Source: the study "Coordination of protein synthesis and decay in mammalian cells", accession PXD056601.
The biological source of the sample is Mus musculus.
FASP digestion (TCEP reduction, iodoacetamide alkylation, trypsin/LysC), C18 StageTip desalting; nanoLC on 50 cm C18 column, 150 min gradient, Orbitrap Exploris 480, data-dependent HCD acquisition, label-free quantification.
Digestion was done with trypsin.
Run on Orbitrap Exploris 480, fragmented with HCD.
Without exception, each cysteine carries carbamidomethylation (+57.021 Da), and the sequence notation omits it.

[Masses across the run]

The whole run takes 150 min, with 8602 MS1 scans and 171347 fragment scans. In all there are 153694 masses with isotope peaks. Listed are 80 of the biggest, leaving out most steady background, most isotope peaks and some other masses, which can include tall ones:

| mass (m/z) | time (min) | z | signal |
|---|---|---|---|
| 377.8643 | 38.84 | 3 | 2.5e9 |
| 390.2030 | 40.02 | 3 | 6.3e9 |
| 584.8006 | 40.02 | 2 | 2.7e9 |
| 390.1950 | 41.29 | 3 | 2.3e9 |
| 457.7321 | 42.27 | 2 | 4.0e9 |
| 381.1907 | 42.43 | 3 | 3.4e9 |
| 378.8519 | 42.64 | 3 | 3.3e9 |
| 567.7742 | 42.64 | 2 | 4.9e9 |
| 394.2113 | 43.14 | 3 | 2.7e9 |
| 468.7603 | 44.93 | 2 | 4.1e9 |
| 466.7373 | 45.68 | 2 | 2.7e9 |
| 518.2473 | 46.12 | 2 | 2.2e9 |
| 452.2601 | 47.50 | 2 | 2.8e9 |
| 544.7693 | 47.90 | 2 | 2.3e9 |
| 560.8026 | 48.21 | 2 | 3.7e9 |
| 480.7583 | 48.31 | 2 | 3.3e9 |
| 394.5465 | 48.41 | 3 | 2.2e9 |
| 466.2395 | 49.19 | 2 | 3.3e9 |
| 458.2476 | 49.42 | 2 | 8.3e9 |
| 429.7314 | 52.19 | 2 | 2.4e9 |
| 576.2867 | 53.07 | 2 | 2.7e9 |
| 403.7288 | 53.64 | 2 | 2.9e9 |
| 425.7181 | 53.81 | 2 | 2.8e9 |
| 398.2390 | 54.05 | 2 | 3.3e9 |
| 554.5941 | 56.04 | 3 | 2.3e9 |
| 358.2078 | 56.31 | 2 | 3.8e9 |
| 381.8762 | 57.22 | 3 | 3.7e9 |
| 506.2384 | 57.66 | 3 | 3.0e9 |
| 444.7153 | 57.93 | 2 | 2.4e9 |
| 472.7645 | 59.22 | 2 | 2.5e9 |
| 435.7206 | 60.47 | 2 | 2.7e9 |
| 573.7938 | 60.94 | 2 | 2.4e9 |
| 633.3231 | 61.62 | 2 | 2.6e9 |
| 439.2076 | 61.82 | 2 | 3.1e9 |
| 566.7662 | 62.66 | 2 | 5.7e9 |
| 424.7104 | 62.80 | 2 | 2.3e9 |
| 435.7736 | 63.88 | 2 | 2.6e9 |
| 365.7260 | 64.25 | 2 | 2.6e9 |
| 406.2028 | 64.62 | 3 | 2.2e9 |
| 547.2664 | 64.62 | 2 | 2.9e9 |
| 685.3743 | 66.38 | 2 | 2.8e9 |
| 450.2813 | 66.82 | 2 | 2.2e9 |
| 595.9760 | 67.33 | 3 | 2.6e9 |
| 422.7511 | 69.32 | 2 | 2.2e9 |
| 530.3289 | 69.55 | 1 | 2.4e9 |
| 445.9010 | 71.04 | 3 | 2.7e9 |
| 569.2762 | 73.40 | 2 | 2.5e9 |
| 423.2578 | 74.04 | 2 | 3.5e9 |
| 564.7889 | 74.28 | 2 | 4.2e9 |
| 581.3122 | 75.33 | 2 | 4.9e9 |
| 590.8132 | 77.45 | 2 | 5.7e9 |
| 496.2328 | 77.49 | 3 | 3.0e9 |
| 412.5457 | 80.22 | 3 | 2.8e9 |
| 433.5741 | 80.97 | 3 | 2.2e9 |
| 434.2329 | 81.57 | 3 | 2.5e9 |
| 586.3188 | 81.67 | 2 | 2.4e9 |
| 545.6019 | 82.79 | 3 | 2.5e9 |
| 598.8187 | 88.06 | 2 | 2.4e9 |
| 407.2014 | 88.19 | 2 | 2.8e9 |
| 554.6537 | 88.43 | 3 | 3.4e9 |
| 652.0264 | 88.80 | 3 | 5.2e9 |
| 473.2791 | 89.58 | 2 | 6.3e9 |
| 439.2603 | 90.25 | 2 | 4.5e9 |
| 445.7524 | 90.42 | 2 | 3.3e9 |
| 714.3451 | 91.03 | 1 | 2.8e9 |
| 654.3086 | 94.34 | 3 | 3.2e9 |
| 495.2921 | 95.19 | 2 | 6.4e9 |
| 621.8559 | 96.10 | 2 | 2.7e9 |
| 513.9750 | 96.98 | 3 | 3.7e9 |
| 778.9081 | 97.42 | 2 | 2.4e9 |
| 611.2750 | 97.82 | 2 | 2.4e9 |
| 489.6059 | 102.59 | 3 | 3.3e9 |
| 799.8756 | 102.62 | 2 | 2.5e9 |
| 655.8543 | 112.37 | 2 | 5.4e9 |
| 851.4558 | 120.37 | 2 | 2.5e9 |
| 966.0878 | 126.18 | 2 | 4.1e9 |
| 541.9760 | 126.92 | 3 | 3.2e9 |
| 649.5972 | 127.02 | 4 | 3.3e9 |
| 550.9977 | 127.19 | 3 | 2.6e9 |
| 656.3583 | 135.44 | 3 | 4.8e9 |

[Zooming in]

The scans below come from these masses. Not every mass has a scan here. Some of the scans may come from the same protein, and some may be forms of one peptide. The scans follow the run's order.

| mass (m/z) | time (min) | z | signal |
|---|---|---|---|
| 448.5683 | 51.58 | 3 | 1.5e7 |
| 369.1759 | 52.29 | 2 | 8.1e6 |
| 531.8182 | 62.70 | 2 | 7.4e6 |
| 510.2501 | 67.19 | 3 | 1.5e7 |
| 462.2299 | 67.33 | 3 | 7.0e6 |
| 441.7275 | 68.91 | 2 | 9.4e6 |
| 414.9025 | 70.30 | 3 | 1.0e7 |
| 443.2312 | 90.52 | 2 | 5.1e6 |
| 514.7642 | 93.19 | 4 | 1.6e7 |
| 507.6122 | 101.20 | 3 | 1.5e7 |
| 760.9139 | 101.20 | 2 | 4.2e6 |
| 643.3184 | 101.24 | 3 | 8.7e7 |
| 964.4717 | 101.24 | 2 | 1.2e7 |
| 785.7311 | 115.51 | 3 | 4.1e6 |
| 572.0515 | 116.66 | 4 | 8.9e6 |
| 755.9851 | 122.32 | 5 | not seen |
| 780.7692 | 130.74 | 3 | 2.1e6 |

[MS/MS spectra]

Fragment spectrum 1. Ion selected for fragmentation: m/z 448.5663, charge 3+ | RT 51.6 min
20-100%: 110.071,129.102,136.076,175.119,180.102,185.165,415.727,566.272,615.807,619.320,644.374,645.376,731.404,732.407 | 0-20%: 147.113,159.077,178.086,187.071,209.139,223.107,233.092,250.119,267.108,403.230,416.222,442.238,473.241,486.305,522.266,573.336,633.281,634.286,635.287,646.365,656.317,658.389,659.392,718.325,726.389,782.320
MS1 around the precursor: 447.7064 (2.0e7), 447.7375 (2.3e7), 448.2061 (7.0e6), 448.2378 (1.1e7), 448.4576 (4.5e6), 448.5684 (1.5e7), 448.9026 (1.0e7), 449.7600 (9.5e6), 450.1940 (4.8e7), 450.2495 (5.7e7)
Peak identities: 175.119 is y1 +R | 403.230 is y3 +LD | 646.365 is y5 +SR | 415.727 is y7++ +SP | 473.241 is y8++ +D | 566.272 is y10++ +GE | 615.807 is y11++ +V | 726.389 is y6-NH3 | 185.165 is a2
Best candidate: IVGEDSPSRLDR - 0.99
Protein: Nuclear receptor corepressor 2 (Ncor2, Q9WU42)
Probable co-eluting peptide: YSASPTLR/2 at m/z 447.74, with 486.305 is y4 | 573.336 is y5 | 644.374 is y6 | 731.404 is y7

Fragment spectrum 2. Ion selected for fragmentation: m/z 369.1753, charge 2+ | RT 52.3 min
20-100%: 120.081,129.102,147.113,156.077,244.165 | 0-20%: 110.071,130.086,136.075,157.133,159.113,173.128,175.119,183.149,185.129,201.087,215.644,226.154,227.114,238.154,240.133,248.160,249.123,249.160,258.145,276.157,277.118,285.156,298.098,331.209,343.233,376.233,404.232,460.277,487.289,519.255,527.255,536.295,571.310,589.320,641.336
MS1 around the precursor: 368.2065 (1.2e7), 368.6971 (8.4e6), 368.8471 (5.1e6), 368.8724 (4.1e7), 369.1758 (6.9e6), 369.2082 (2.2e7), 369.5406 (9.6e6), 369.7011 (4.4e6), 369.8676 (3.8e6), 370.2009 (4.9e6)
Peak identities: none made
Best candidate: not identified

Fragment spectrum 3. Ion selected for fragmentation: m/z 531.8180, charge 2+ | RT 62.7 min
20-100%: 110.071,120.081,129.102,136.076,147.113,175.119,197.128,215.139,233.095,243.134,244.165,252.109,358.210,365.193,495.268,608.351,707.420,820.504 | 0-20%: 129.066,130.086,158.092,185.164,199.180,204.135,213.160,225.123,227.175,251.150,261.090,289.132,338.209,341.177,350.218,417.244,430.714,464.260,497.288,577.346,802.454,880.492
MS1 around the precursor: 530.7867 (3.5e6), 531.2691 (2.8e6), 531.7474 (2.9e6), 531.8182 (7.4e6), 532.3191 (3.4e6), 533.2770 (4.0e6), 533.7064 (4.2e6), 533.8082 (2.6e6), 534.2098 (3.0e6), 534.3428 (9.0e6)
Peak identities: 147.113 is y1 +K | 244.165 is y2 +P | 358.210 is y3 +N | 495.268 is y4 +H | 608.351 is y5 +L | 707.420 is y6 +V | 820.504 is y7 +I | 243.134 is b2 +EI | 129.102 is y1-H2O | 130.086 is y1-NH3 | 225.123 is b2-H2O | 338.209 is b3-H2O | 215.139 is a2 | 185.164 is int. IV-CO | 199.180 is int. II-CO | 213.160 is int. IV | 227.175 is int. II | 251.150 is int. LH | 252.109 is int. HN | 350.218 is int. VLH | 365.193 is int. LHN | 464.260 is int. VLHN | 110.071 is imm. H
Best candidate: EIIVLHNPK - 0.99
Protein: Triacylglycerol hydrolase DDHD2 (Ddhd2, Q80Y98)

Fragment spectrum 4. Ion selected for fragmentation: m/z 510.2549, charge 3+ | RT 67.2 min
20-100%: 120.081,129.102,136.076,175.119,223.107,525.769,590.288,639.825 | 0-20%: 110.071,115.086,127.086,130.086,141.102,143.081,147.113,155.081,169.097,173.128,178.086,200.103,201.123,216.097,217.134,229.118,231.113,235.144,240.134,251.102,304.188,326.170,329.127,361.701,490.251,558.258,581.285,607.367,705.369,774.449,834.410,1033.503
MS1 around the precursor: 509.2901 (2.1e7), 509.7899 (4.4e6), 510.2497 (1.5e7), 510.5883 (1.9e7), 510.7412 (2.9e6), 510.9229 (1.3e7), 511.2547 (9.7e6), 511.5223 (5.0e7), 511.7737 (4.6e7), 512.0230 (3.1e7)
Peak identities: 175.119 is y1 +R | 607.367 is y4 +YLR | 304.188 is y4++ | 361.701 is y5++ +D | 490.251 is y7++ +QE | 525.769 is y8++ +A | 590.288 is y9++ +E | 639.825 is y10++ +V | 251.102 is b2 +SY | 705.369 is y5-NH3 | 834.410 is y6-NH3 | 1033.503 is y8-NH3 | 581.285 is y9-H2O++ | 223.107 is a2 | 200.103 is int. AQ | 201.123 is int. VE-CO | 229.118 is int. VE | 136.076 is imm. Y
Best candidate: SYVEAQEDYLRR - 0.90
Protein: Nuclear receptor corepressor 2 (Ncor2, Q9WU42)

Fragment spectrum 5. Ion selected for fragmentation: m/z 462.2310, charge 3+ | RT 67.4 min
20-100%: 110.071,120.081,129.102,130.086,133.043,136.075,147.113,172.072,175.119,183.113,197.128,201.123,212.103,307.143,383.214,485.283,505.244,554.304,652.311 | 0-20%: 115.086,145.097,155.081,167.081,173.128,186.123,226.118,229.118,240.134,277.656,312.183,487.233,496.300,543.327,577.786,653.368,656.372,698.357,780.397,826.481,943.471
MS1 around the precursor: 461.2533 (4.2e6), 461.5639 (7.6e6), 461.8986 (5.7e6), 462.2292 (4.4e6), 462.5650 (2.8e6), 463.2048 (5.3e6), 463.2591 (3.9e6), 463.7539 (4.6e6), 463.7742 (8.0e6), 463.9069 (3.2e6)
Peak identities: 147.113 is y1 +K | 307.143 is y2 +C | 505.244 is y4 +PT | 652.311 is y5 +F | 943.471 is y7 +YK | 577.786 is y9++ +PN | 229.118 is b2 +ID | 129.102 is y1-H2O | 130.086 is y1-NH3 | 487.233 is y4-H2O | 201.123 is a2 | 120.081 is imm. F | 133.043 is imm. C(cam) | 136.075 is imm. Y
Best candidate: IDPNYKFPTCK picked at isotope +2 - 0.99
Protein: Triacylglycerol hydrolase DDHD2 (Ddhd2, Q80Y98)

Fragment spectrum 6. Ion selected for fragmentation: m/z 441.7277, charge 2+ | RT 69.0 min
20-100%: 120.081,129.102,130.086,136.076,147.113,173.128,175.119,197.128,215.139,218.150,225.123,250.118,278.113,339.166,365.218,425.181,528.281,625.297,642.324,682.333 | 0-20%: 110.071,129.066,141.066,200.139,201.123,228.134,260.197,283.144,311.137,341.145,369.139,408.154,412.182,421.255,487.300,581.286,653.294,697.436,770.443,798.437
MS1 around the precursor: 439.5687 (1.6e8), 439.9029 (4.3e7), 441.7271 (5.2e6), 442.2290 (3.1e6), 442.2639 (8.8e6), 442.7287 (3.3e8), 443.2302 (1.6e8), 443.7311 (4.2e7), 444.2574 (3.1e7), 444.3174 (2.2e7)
Peak identities: 175.119 is y1 +R | 421.255 is y3 +FV | 581.286 is y4 +C | 682.333 is y5 +T | 201.123 is b2 +SI | 173.128 is a2 | 120.081 is imm. F
Best candidate: SITCFVR - 0.95
Protein: Alanyl-tRNA editing protein Aarsd1 (Gm27029, A2A4P4)

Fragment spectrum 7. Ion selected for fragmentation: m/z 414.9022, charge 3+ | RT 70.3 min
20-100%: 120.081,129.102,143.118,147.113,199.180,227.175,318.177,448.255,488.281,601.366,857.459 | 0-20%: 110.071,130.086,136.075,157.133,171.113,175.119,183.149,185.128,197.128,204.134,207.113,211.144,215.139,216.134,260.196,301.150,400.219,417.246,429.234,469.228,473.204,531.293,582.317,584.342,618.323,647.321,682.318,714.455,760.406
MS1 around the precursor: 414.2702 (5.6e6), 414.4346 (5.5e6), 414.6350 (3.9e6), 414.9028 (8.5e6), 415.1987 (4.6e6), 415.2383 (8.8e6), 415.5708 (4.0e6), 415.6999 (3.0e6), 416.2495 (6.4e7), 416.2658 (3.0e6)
Peak identities: 147.113 is y1 +K | 647.321 is y5 | 760.406 is y6 +L | 857.459 is y7 +P | 429.234 is y7++ | 171.113 is b2 +GL | 129.102 is y1-H2O | 130.086 is y1-NH3 | 143.118 is a2
Best candidate: GLSKPLEELEK - 0.98
Protein: Nuclear receptor corepressor 2 (Ncor2, Q9WU42)

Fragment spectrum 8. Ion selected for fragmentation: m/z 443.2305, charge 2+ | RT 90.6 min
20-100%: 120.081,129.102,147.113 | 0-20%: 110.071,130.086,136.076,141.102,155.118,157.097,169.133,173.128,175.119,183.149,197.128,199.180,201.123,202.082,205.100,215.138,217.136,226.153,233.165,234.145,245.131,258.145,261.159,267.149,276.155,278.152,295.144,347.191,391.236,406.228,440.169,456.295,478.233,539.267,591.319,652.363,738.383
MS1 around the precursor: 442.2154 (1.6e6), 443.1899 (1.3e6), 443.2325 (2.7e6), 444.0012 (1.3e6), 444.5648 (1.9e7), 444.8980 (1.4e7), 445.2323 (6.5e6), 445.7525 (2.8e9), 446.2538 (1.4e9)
Peak identities: 147.113 is y1 +K | 276.155 is y2 +E | 347.191 is y3 +A | 478.233 is y4 +M | 591.319 is y5 +L | 738.383 is y6 +F | 295.144 is b2 +FF | 539.267 is b4 +LM | 129.102 is y1-H2O | 130.086 is y1-NH3 | 258.145 is y2-H2O | 267.149 is a2 | 217.136 is int. LM-CO | 233.165 is int. FL-CO | 245.131 is int. LM | 261.159 is int. FL | 120.081 is imm. F
Best candidate: FFLMAEK - 0.99
Protein: Tetratricopeptide repeat protein 21B (Ttc21b, Q0HA38)

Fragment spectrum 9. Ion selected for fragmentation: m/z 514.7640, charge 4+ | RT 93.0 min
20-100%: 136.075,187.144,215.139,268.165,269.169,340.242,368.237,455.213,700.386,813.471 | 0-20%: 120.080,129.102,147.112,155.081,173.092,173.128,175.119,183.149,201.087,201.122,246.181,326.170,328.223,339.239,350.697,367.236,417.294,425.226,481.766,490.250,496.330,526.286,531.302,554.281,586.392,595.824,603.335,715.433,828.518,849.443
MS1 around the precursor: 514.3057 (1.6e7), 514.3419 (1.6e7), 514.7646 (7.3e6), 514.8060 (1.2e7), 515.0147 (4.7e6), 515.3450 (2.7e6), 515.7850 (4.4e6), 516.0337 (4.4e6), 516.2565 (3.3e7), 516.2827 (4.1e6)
Peak identities: 147.112 is y1 +K | 849.443 is y7 | 425.226 is y7++ | 481.766 is y8++ +L | 531.302 is y9++ +V | 595.824 is y10++ +E | 129.102 is y1-H2O | 120.080 is imm. F | 136.075 is imm. Y
Best candidate: FQDLGAAYEVLSDSEKRK - 0.90
Protein: DnaJ homolog subfamily B member 11 (Dnajb11, Q99KV1)
Probable co-eluting peptide: TLIPLDEVK/2 at m/z 514.31, with 215.139 is b2 | 246.181 is y2 | 328.223 is b3 | 490.250 is y4 | 603.335 is y5 | 700.386 is y6 | 813.471 is y7

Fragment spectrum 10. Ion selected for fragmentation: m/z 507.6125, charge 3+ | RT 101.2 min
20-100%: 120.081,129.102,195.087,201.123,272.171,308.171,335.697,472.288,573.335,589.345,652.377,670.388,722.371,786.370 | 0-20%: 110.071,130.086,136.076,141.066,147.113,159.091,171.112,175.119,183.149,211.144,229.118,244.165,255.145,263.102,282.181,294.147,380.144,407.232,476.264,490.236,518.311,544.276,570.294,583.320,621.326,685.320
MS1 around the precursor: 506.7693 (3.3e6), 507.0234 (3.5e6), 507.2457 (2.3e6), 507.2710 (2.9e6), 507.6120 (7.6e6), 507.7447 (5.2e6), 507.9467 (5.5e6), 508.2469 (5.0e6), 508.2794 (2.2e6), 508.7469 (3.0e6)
Peak identities: 175.119 is y1 +R | 272.171 is y2 +P | 472.288 is y4 +SI | 573.335 is y5 +T | 670.388 is y6 +P | 335.697 is y6++ | 195.087 is b2 +GH | 308.171 is b3 +I | 518.311 is b5 +PL | 589.345 is b6 +A | 255.145 is y2-NH3 | 652.377 is y6-H2O | 183.149 is int. IP-CO | 201.123 is int. SI | 211.144 is int. IP | 263.102 is int. FD | 282.181 is int. PLA | 544.276 is int. PLAFD | 110.071 is imm. H | 120.081 is imm. F
Best candidate: GHIPLAFDPTSIPR - 0.99
Protein: Nuclear receptor corepressor 2 (Ncor2, Q9WU42)

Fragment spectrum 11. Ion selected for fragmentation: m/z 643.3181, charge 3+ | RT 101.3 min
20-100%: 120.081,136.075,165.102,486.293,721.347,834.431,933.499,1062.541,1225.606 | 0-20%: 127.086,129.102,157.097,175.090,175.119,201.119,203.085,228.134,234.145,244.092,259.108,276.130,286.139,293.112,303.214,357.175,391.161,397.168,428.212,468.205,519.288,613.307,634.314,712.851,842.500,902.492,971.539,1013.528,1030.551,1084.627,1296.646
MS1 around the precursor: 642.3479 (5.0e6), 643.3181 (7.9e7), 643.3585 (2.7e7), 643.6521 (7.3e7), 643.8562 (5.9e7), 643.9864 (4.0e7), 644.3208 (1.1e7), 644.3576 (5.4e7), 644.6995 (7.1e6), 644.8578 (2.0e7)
Peak identities: 175.119 is y1 +R | 303.214 is y2 +K | 519.288 is y4 +SE | 634.314 is y5 +D | 721.347 is y6 +S | 834.431 is y7 +L | 933.499 is y8 +V | 1062.541 is y9 +E | 1225.606 is y10 +Y | 613.307 is y10++ | 1296.646 is y11 +A | 712.851 is y13++ +GA | 276.130 is b2 +FQ | 391.161 is b3 +D | 259.108 is b2-NH3 | 244.092 is int. QD | 286.139 is int. DLG | 293.112 is int. YE | 357.175 is int. QDL | 120.081 is imm. F | 136.075 is imm. Y
Best candidate: FQDLGAAYEVLSDSEKR - 0.99
Protein: DnaJ homolog subfamily B member 11 (Dnajb11, Q99KV1)
Probable co-eluting peptide: AMLESIGVPLEK/2 at m/z 643.85, with 203.085 is b2 | 486.293 is y4 | 842.500 is y8 | 971.539 is y9 | 1084.627 is y10

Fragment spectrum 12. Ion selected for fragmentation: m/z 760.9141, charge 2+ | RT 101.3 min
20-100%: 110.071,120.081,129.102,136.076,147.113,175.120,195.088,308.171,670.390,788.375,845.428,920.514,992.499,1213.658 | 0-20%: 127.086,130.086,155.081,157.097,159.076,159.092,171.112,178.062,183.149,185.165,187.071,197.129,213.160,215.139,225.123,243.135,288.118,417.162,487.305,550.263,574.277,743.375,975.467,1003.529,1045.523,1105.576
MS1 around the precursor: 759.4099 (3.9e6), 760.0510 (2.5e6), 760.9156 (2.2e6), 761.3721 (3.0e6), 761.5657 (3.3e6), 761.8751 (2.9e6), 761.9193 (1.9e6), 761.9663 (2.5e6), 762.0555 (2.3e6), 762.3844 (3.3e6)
The same neutral mass as scan 10, in a different charge state and at about the same time. The peaks in common include scan 10's b2, b3, y1 and y6.
Peak identities: 175.120 is y1 +R | 670.390 is y6 | 1003.529 is y9 +AFD | 1213.658 is y11 +PL | 195.088 is b2 +GH | 308.171 is b3 +I | 110.071 is imm. H | 120.081 is imm. F
Best candidate: GHIPLAFDPTSIPR - 0.90
Protein: Nuclear receptor corepressor 2 (Ncor2, Q9WU42)

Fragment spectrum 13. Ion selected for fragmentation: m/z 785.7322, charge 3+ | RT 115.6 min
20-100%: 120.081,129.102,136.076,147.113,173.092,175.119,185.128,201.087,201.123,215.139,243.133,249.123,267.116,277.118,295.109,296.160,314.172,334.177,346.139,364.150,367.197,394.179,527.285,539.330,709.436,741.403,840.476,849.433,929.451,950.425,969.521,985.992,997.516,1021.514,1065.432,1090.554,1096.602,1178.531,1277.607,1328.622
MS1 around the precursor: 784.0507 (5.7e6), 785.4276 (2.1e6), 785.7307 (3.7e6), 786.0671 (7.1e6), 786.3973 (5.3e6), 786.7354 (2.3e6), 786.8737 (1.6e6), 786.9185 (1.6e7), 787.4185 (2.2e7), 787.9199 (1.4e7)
Peak identities: 175.119 is y1 +R | 539.330 is y5 | 709.436 is y7 +GI | 840.476 is y8 +M | 969.521 is y9 +E | 741.403 is y13++ | 849.433 is y15++ +TD | 929.451 is y16++ +C | 985.992 is y17++ +L | 1021.514 is y18++ +A | 201.087 is b2 +EA | 314.172 is b3 +L | 296.160 is b3-H2O | 367.197 is b4-H2O | 173.092 is a2 | 185.128 is int. AL
Best candidate: EALALCTDRDLQEMGIPLGPR - 0.99
Protein: Triacylglycerol hydrolase DDHD2 (Ddhd2, Q80Y98)
Probable co-eluting peptide: M[Oxidation]FVLDEADEMLSR/2 at m/z 786.36, with 295.109 is b2 | 394.179 is b3 | 950.425 is y8 | 1178.531 is y10 | 1277.607 is y11

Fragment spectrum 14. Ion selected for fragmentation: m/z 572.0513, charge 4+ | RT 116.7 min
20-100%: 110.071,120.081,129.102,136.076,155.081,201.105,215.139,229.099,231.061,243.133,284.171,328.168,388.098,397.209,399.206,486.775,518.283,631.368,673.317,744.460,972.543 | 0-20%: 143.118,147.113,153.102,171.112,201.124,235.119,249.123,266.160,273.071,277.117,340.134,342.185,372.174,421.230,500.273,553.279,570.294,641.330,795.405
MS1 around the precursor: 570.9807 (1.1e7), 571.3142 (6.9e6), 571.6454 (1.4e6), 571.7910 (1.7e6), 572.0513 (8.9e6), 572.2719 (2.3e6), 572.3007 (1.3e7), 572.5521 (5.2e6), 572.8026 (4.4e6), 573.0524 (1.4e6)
Peak identities: 147.113 is y1 +K | 284.171 is y2 +H | 421.230 is y3 +H | 518.283 is y4 +P | 631.368 is y5 +I | 972.543 is y8 +PML | 486.775 is y8++ | 243.133 is b2 +IE | 570.294 is b5 +PMV | 641.330 is b6 +A | 795.405 is b8 +PG | 129.102 is y1-H2O | 266.160 is y2-H2O | 500.273 is y4-H2O | 215.139 is a2 | 143.118 is int. VA-CO | 155.081 is int. PG | 171.112 is int. VA | 201.105 is int. PM-CO | 229.099 is int. PM | 235.119 is int. PH | 249.123 is int. EF-CO | 277.117 is int. EF | 328.168 is int. PMV | 342.185 is int. PML | 397.209 is int. PGIE | 399.206 is int. PMVA | 553.279 is int. PMVAPG | 673.317 is int. PGIEFE | 110.071 is imm. H | 120.081 is imm. F
Best candidate: IEPMVAPGIEFEPMLIPHHK - 0.99
Protein: Triacylglycerol hydrolase DDHD2 (Ddhd2, Q80Y98)

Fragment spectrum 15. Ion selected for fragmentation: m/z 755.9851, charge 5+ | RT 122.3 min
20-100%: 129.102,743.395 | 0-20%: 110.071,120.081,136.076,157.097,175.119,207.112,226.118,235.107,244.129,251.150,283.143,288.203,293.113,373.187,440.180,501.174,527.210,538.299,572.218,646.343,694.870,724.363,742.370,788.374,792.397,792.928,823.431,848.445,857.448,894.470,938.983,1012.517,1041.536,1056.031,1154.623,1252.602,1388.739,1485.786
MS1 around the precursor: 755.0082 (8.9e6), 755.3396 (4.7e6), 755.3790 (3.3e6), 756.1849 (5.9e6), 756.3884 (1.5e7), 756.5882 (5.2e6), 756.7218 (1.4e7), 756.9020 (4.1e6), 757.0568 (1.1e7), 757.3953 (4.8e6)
Peak identities: 175.119 is y1 +R | 288.203 is y2 +L | 788.374 is y7 | 157.097 is b2 +GV | 894.470 is b24+++ | 129.102 is a2 | 226.118 is int. GPA | 110.071 is imm. H | 120.081 is imm. F
Best candidate: GVENIPVDIHCGEPLQIDHLVFVVHGIGPACDLR - 0.60; else another sequence or form - 0.40
Protein: Triacylglycerol hydrolase DDHD2 (Ddhd2, Q80Y98), if the peptide is right
Probable co-eluting peptide: GVSFYEVPPHLFAVADTVYR/3 at m/z 756.39, with 244.129 is b3 | 538.299 is y4 | 724.363 is y6 | 823.431 is y7 | 1041.536 is y9 | 1154.623 is y10 | 1388.739 is y12 | 1485.786 is y13

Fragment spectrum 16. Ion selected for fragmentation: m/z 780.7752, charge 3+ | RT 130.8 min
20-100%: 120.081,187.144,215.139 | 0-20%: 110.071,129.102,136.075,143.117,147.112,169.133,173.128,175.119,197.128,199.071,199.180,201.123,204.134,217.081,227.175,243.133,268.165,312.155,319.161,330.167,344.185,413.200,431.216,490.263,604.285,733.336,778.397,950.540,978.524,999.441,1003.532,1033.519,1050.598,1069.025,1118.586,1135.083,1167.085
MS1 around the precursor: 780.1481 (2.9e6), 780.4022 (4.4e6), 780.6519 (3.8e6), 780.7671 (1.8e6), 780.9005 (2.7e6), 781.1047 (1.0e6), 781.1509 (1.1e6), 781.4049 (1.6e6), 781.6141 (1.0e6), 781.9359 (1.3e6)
Peak identities: 147.112 is y1 +K | 490.263 is y4 +TNQ | 978.524 is y8 | 129.102 is y1-H2O | 1118.586 is b13-H2O | 110.071 is imm. H | 120.081 is imm. F
Best candidate: GGVSIAGHSLGSLILFDILTNQK - 0.60; else another sequence or form - 0.40
Protein: Triacylglycerol hydrolase DDHD2 (Ddhd2, Q80Y98), if the peptide is right
Probable co-eluting peptide: TIESILEPVAQQISHLVIM[Oxidation]HEEGEVDGK/4 at m/z 780.15, with 204.134 is y2 | 215.139 is b2 | 319.161 is y3 | 431.216 is b4 | 733.336 is y7 | 999.441 is y9

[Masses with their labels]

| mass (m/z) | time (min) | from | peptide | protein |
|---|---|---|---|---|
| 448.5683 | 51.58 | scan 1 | IVGEDSPSRLDR | Ncor2 |
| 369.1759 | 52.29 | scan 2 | not assigned | - |
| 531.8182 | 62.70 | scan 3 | EIIVLHNPK | Ddhd2 |
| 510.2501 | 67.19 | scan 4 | SYVEAQEDYLRR | Ncor2 |
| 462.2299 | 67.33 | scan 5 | IDPNYKFPTCK picked at isotope +2 | Ddhd2 |
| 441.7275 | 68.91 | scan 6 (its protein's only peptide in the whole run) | SITCFVR | Alanyl-tRNA editing protein Aarsd1 (A2A4P4) (rests on one peptide) |
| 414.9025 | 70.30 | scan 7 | GLSKPLEELEK | Ncor2 |
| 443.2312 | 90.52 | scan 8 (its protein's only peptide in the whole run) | FFLMAEK | Ttc21b (rests on one peptide) |
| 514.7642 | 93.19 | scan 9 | FQDLGAAYEVLSDSEKRK | Dnajb11 |
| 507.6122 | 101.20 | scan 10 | GHIPLAFDPTSIPR | Ncor2 |
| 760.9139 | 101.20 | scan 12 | GHIPLAFDPTSIPR | Ncor2 |
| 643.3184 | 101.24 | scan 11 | FQDLGAAYEVLSDSEKR | Dnajb11 |
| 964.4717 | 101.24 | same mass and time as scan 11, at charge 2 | FQDLGAAYEVLSDSEKR | Dnajb11 |
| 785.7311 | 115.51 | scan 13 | EALALCTDRDLQEMGIPLGPR | Ddhd2 |
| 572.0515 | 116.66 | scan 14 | IEPMVAPGIEFEPMLIPHHK | Ddhd2 |
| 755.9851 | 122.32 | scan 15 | GVENIPVDIHCGEPLQIDHLVFVVHGIGPACDLR (uncertain) | Ddhd2, if the peptide is right |
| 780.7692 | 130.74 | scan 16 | GGVSIAGHSLGSLILFDILTNQK (uncertain) | Ddhd2, if the peptide is right |

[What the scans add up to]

- Scans 1, 4, 7, 10 and 12: 4 peptides of Nuclear receptor corepressor 2 (Ncor2, Q9WU42). These scans cover residues 1215-1226, 1329-1340, 1596-1609 and 2024-2034 of its 2472 residues.
- Scans 3, 5, 13 and 14: 4 peptides of Triacylglycerol hydrolase DDHD2 (Ddhd2, Q80Y98). These scans cover residues 159-167, 414-434, 510-520 and 536-555 of its 699 residues. Scans 15 and 16 may belong here too.
- Scans 9 and 11: 2 peptides of DnaJ homolog subfamily B member 11 (Dnajb11, Q99KV1). These scans cover residues 67-84 of its 358 residues.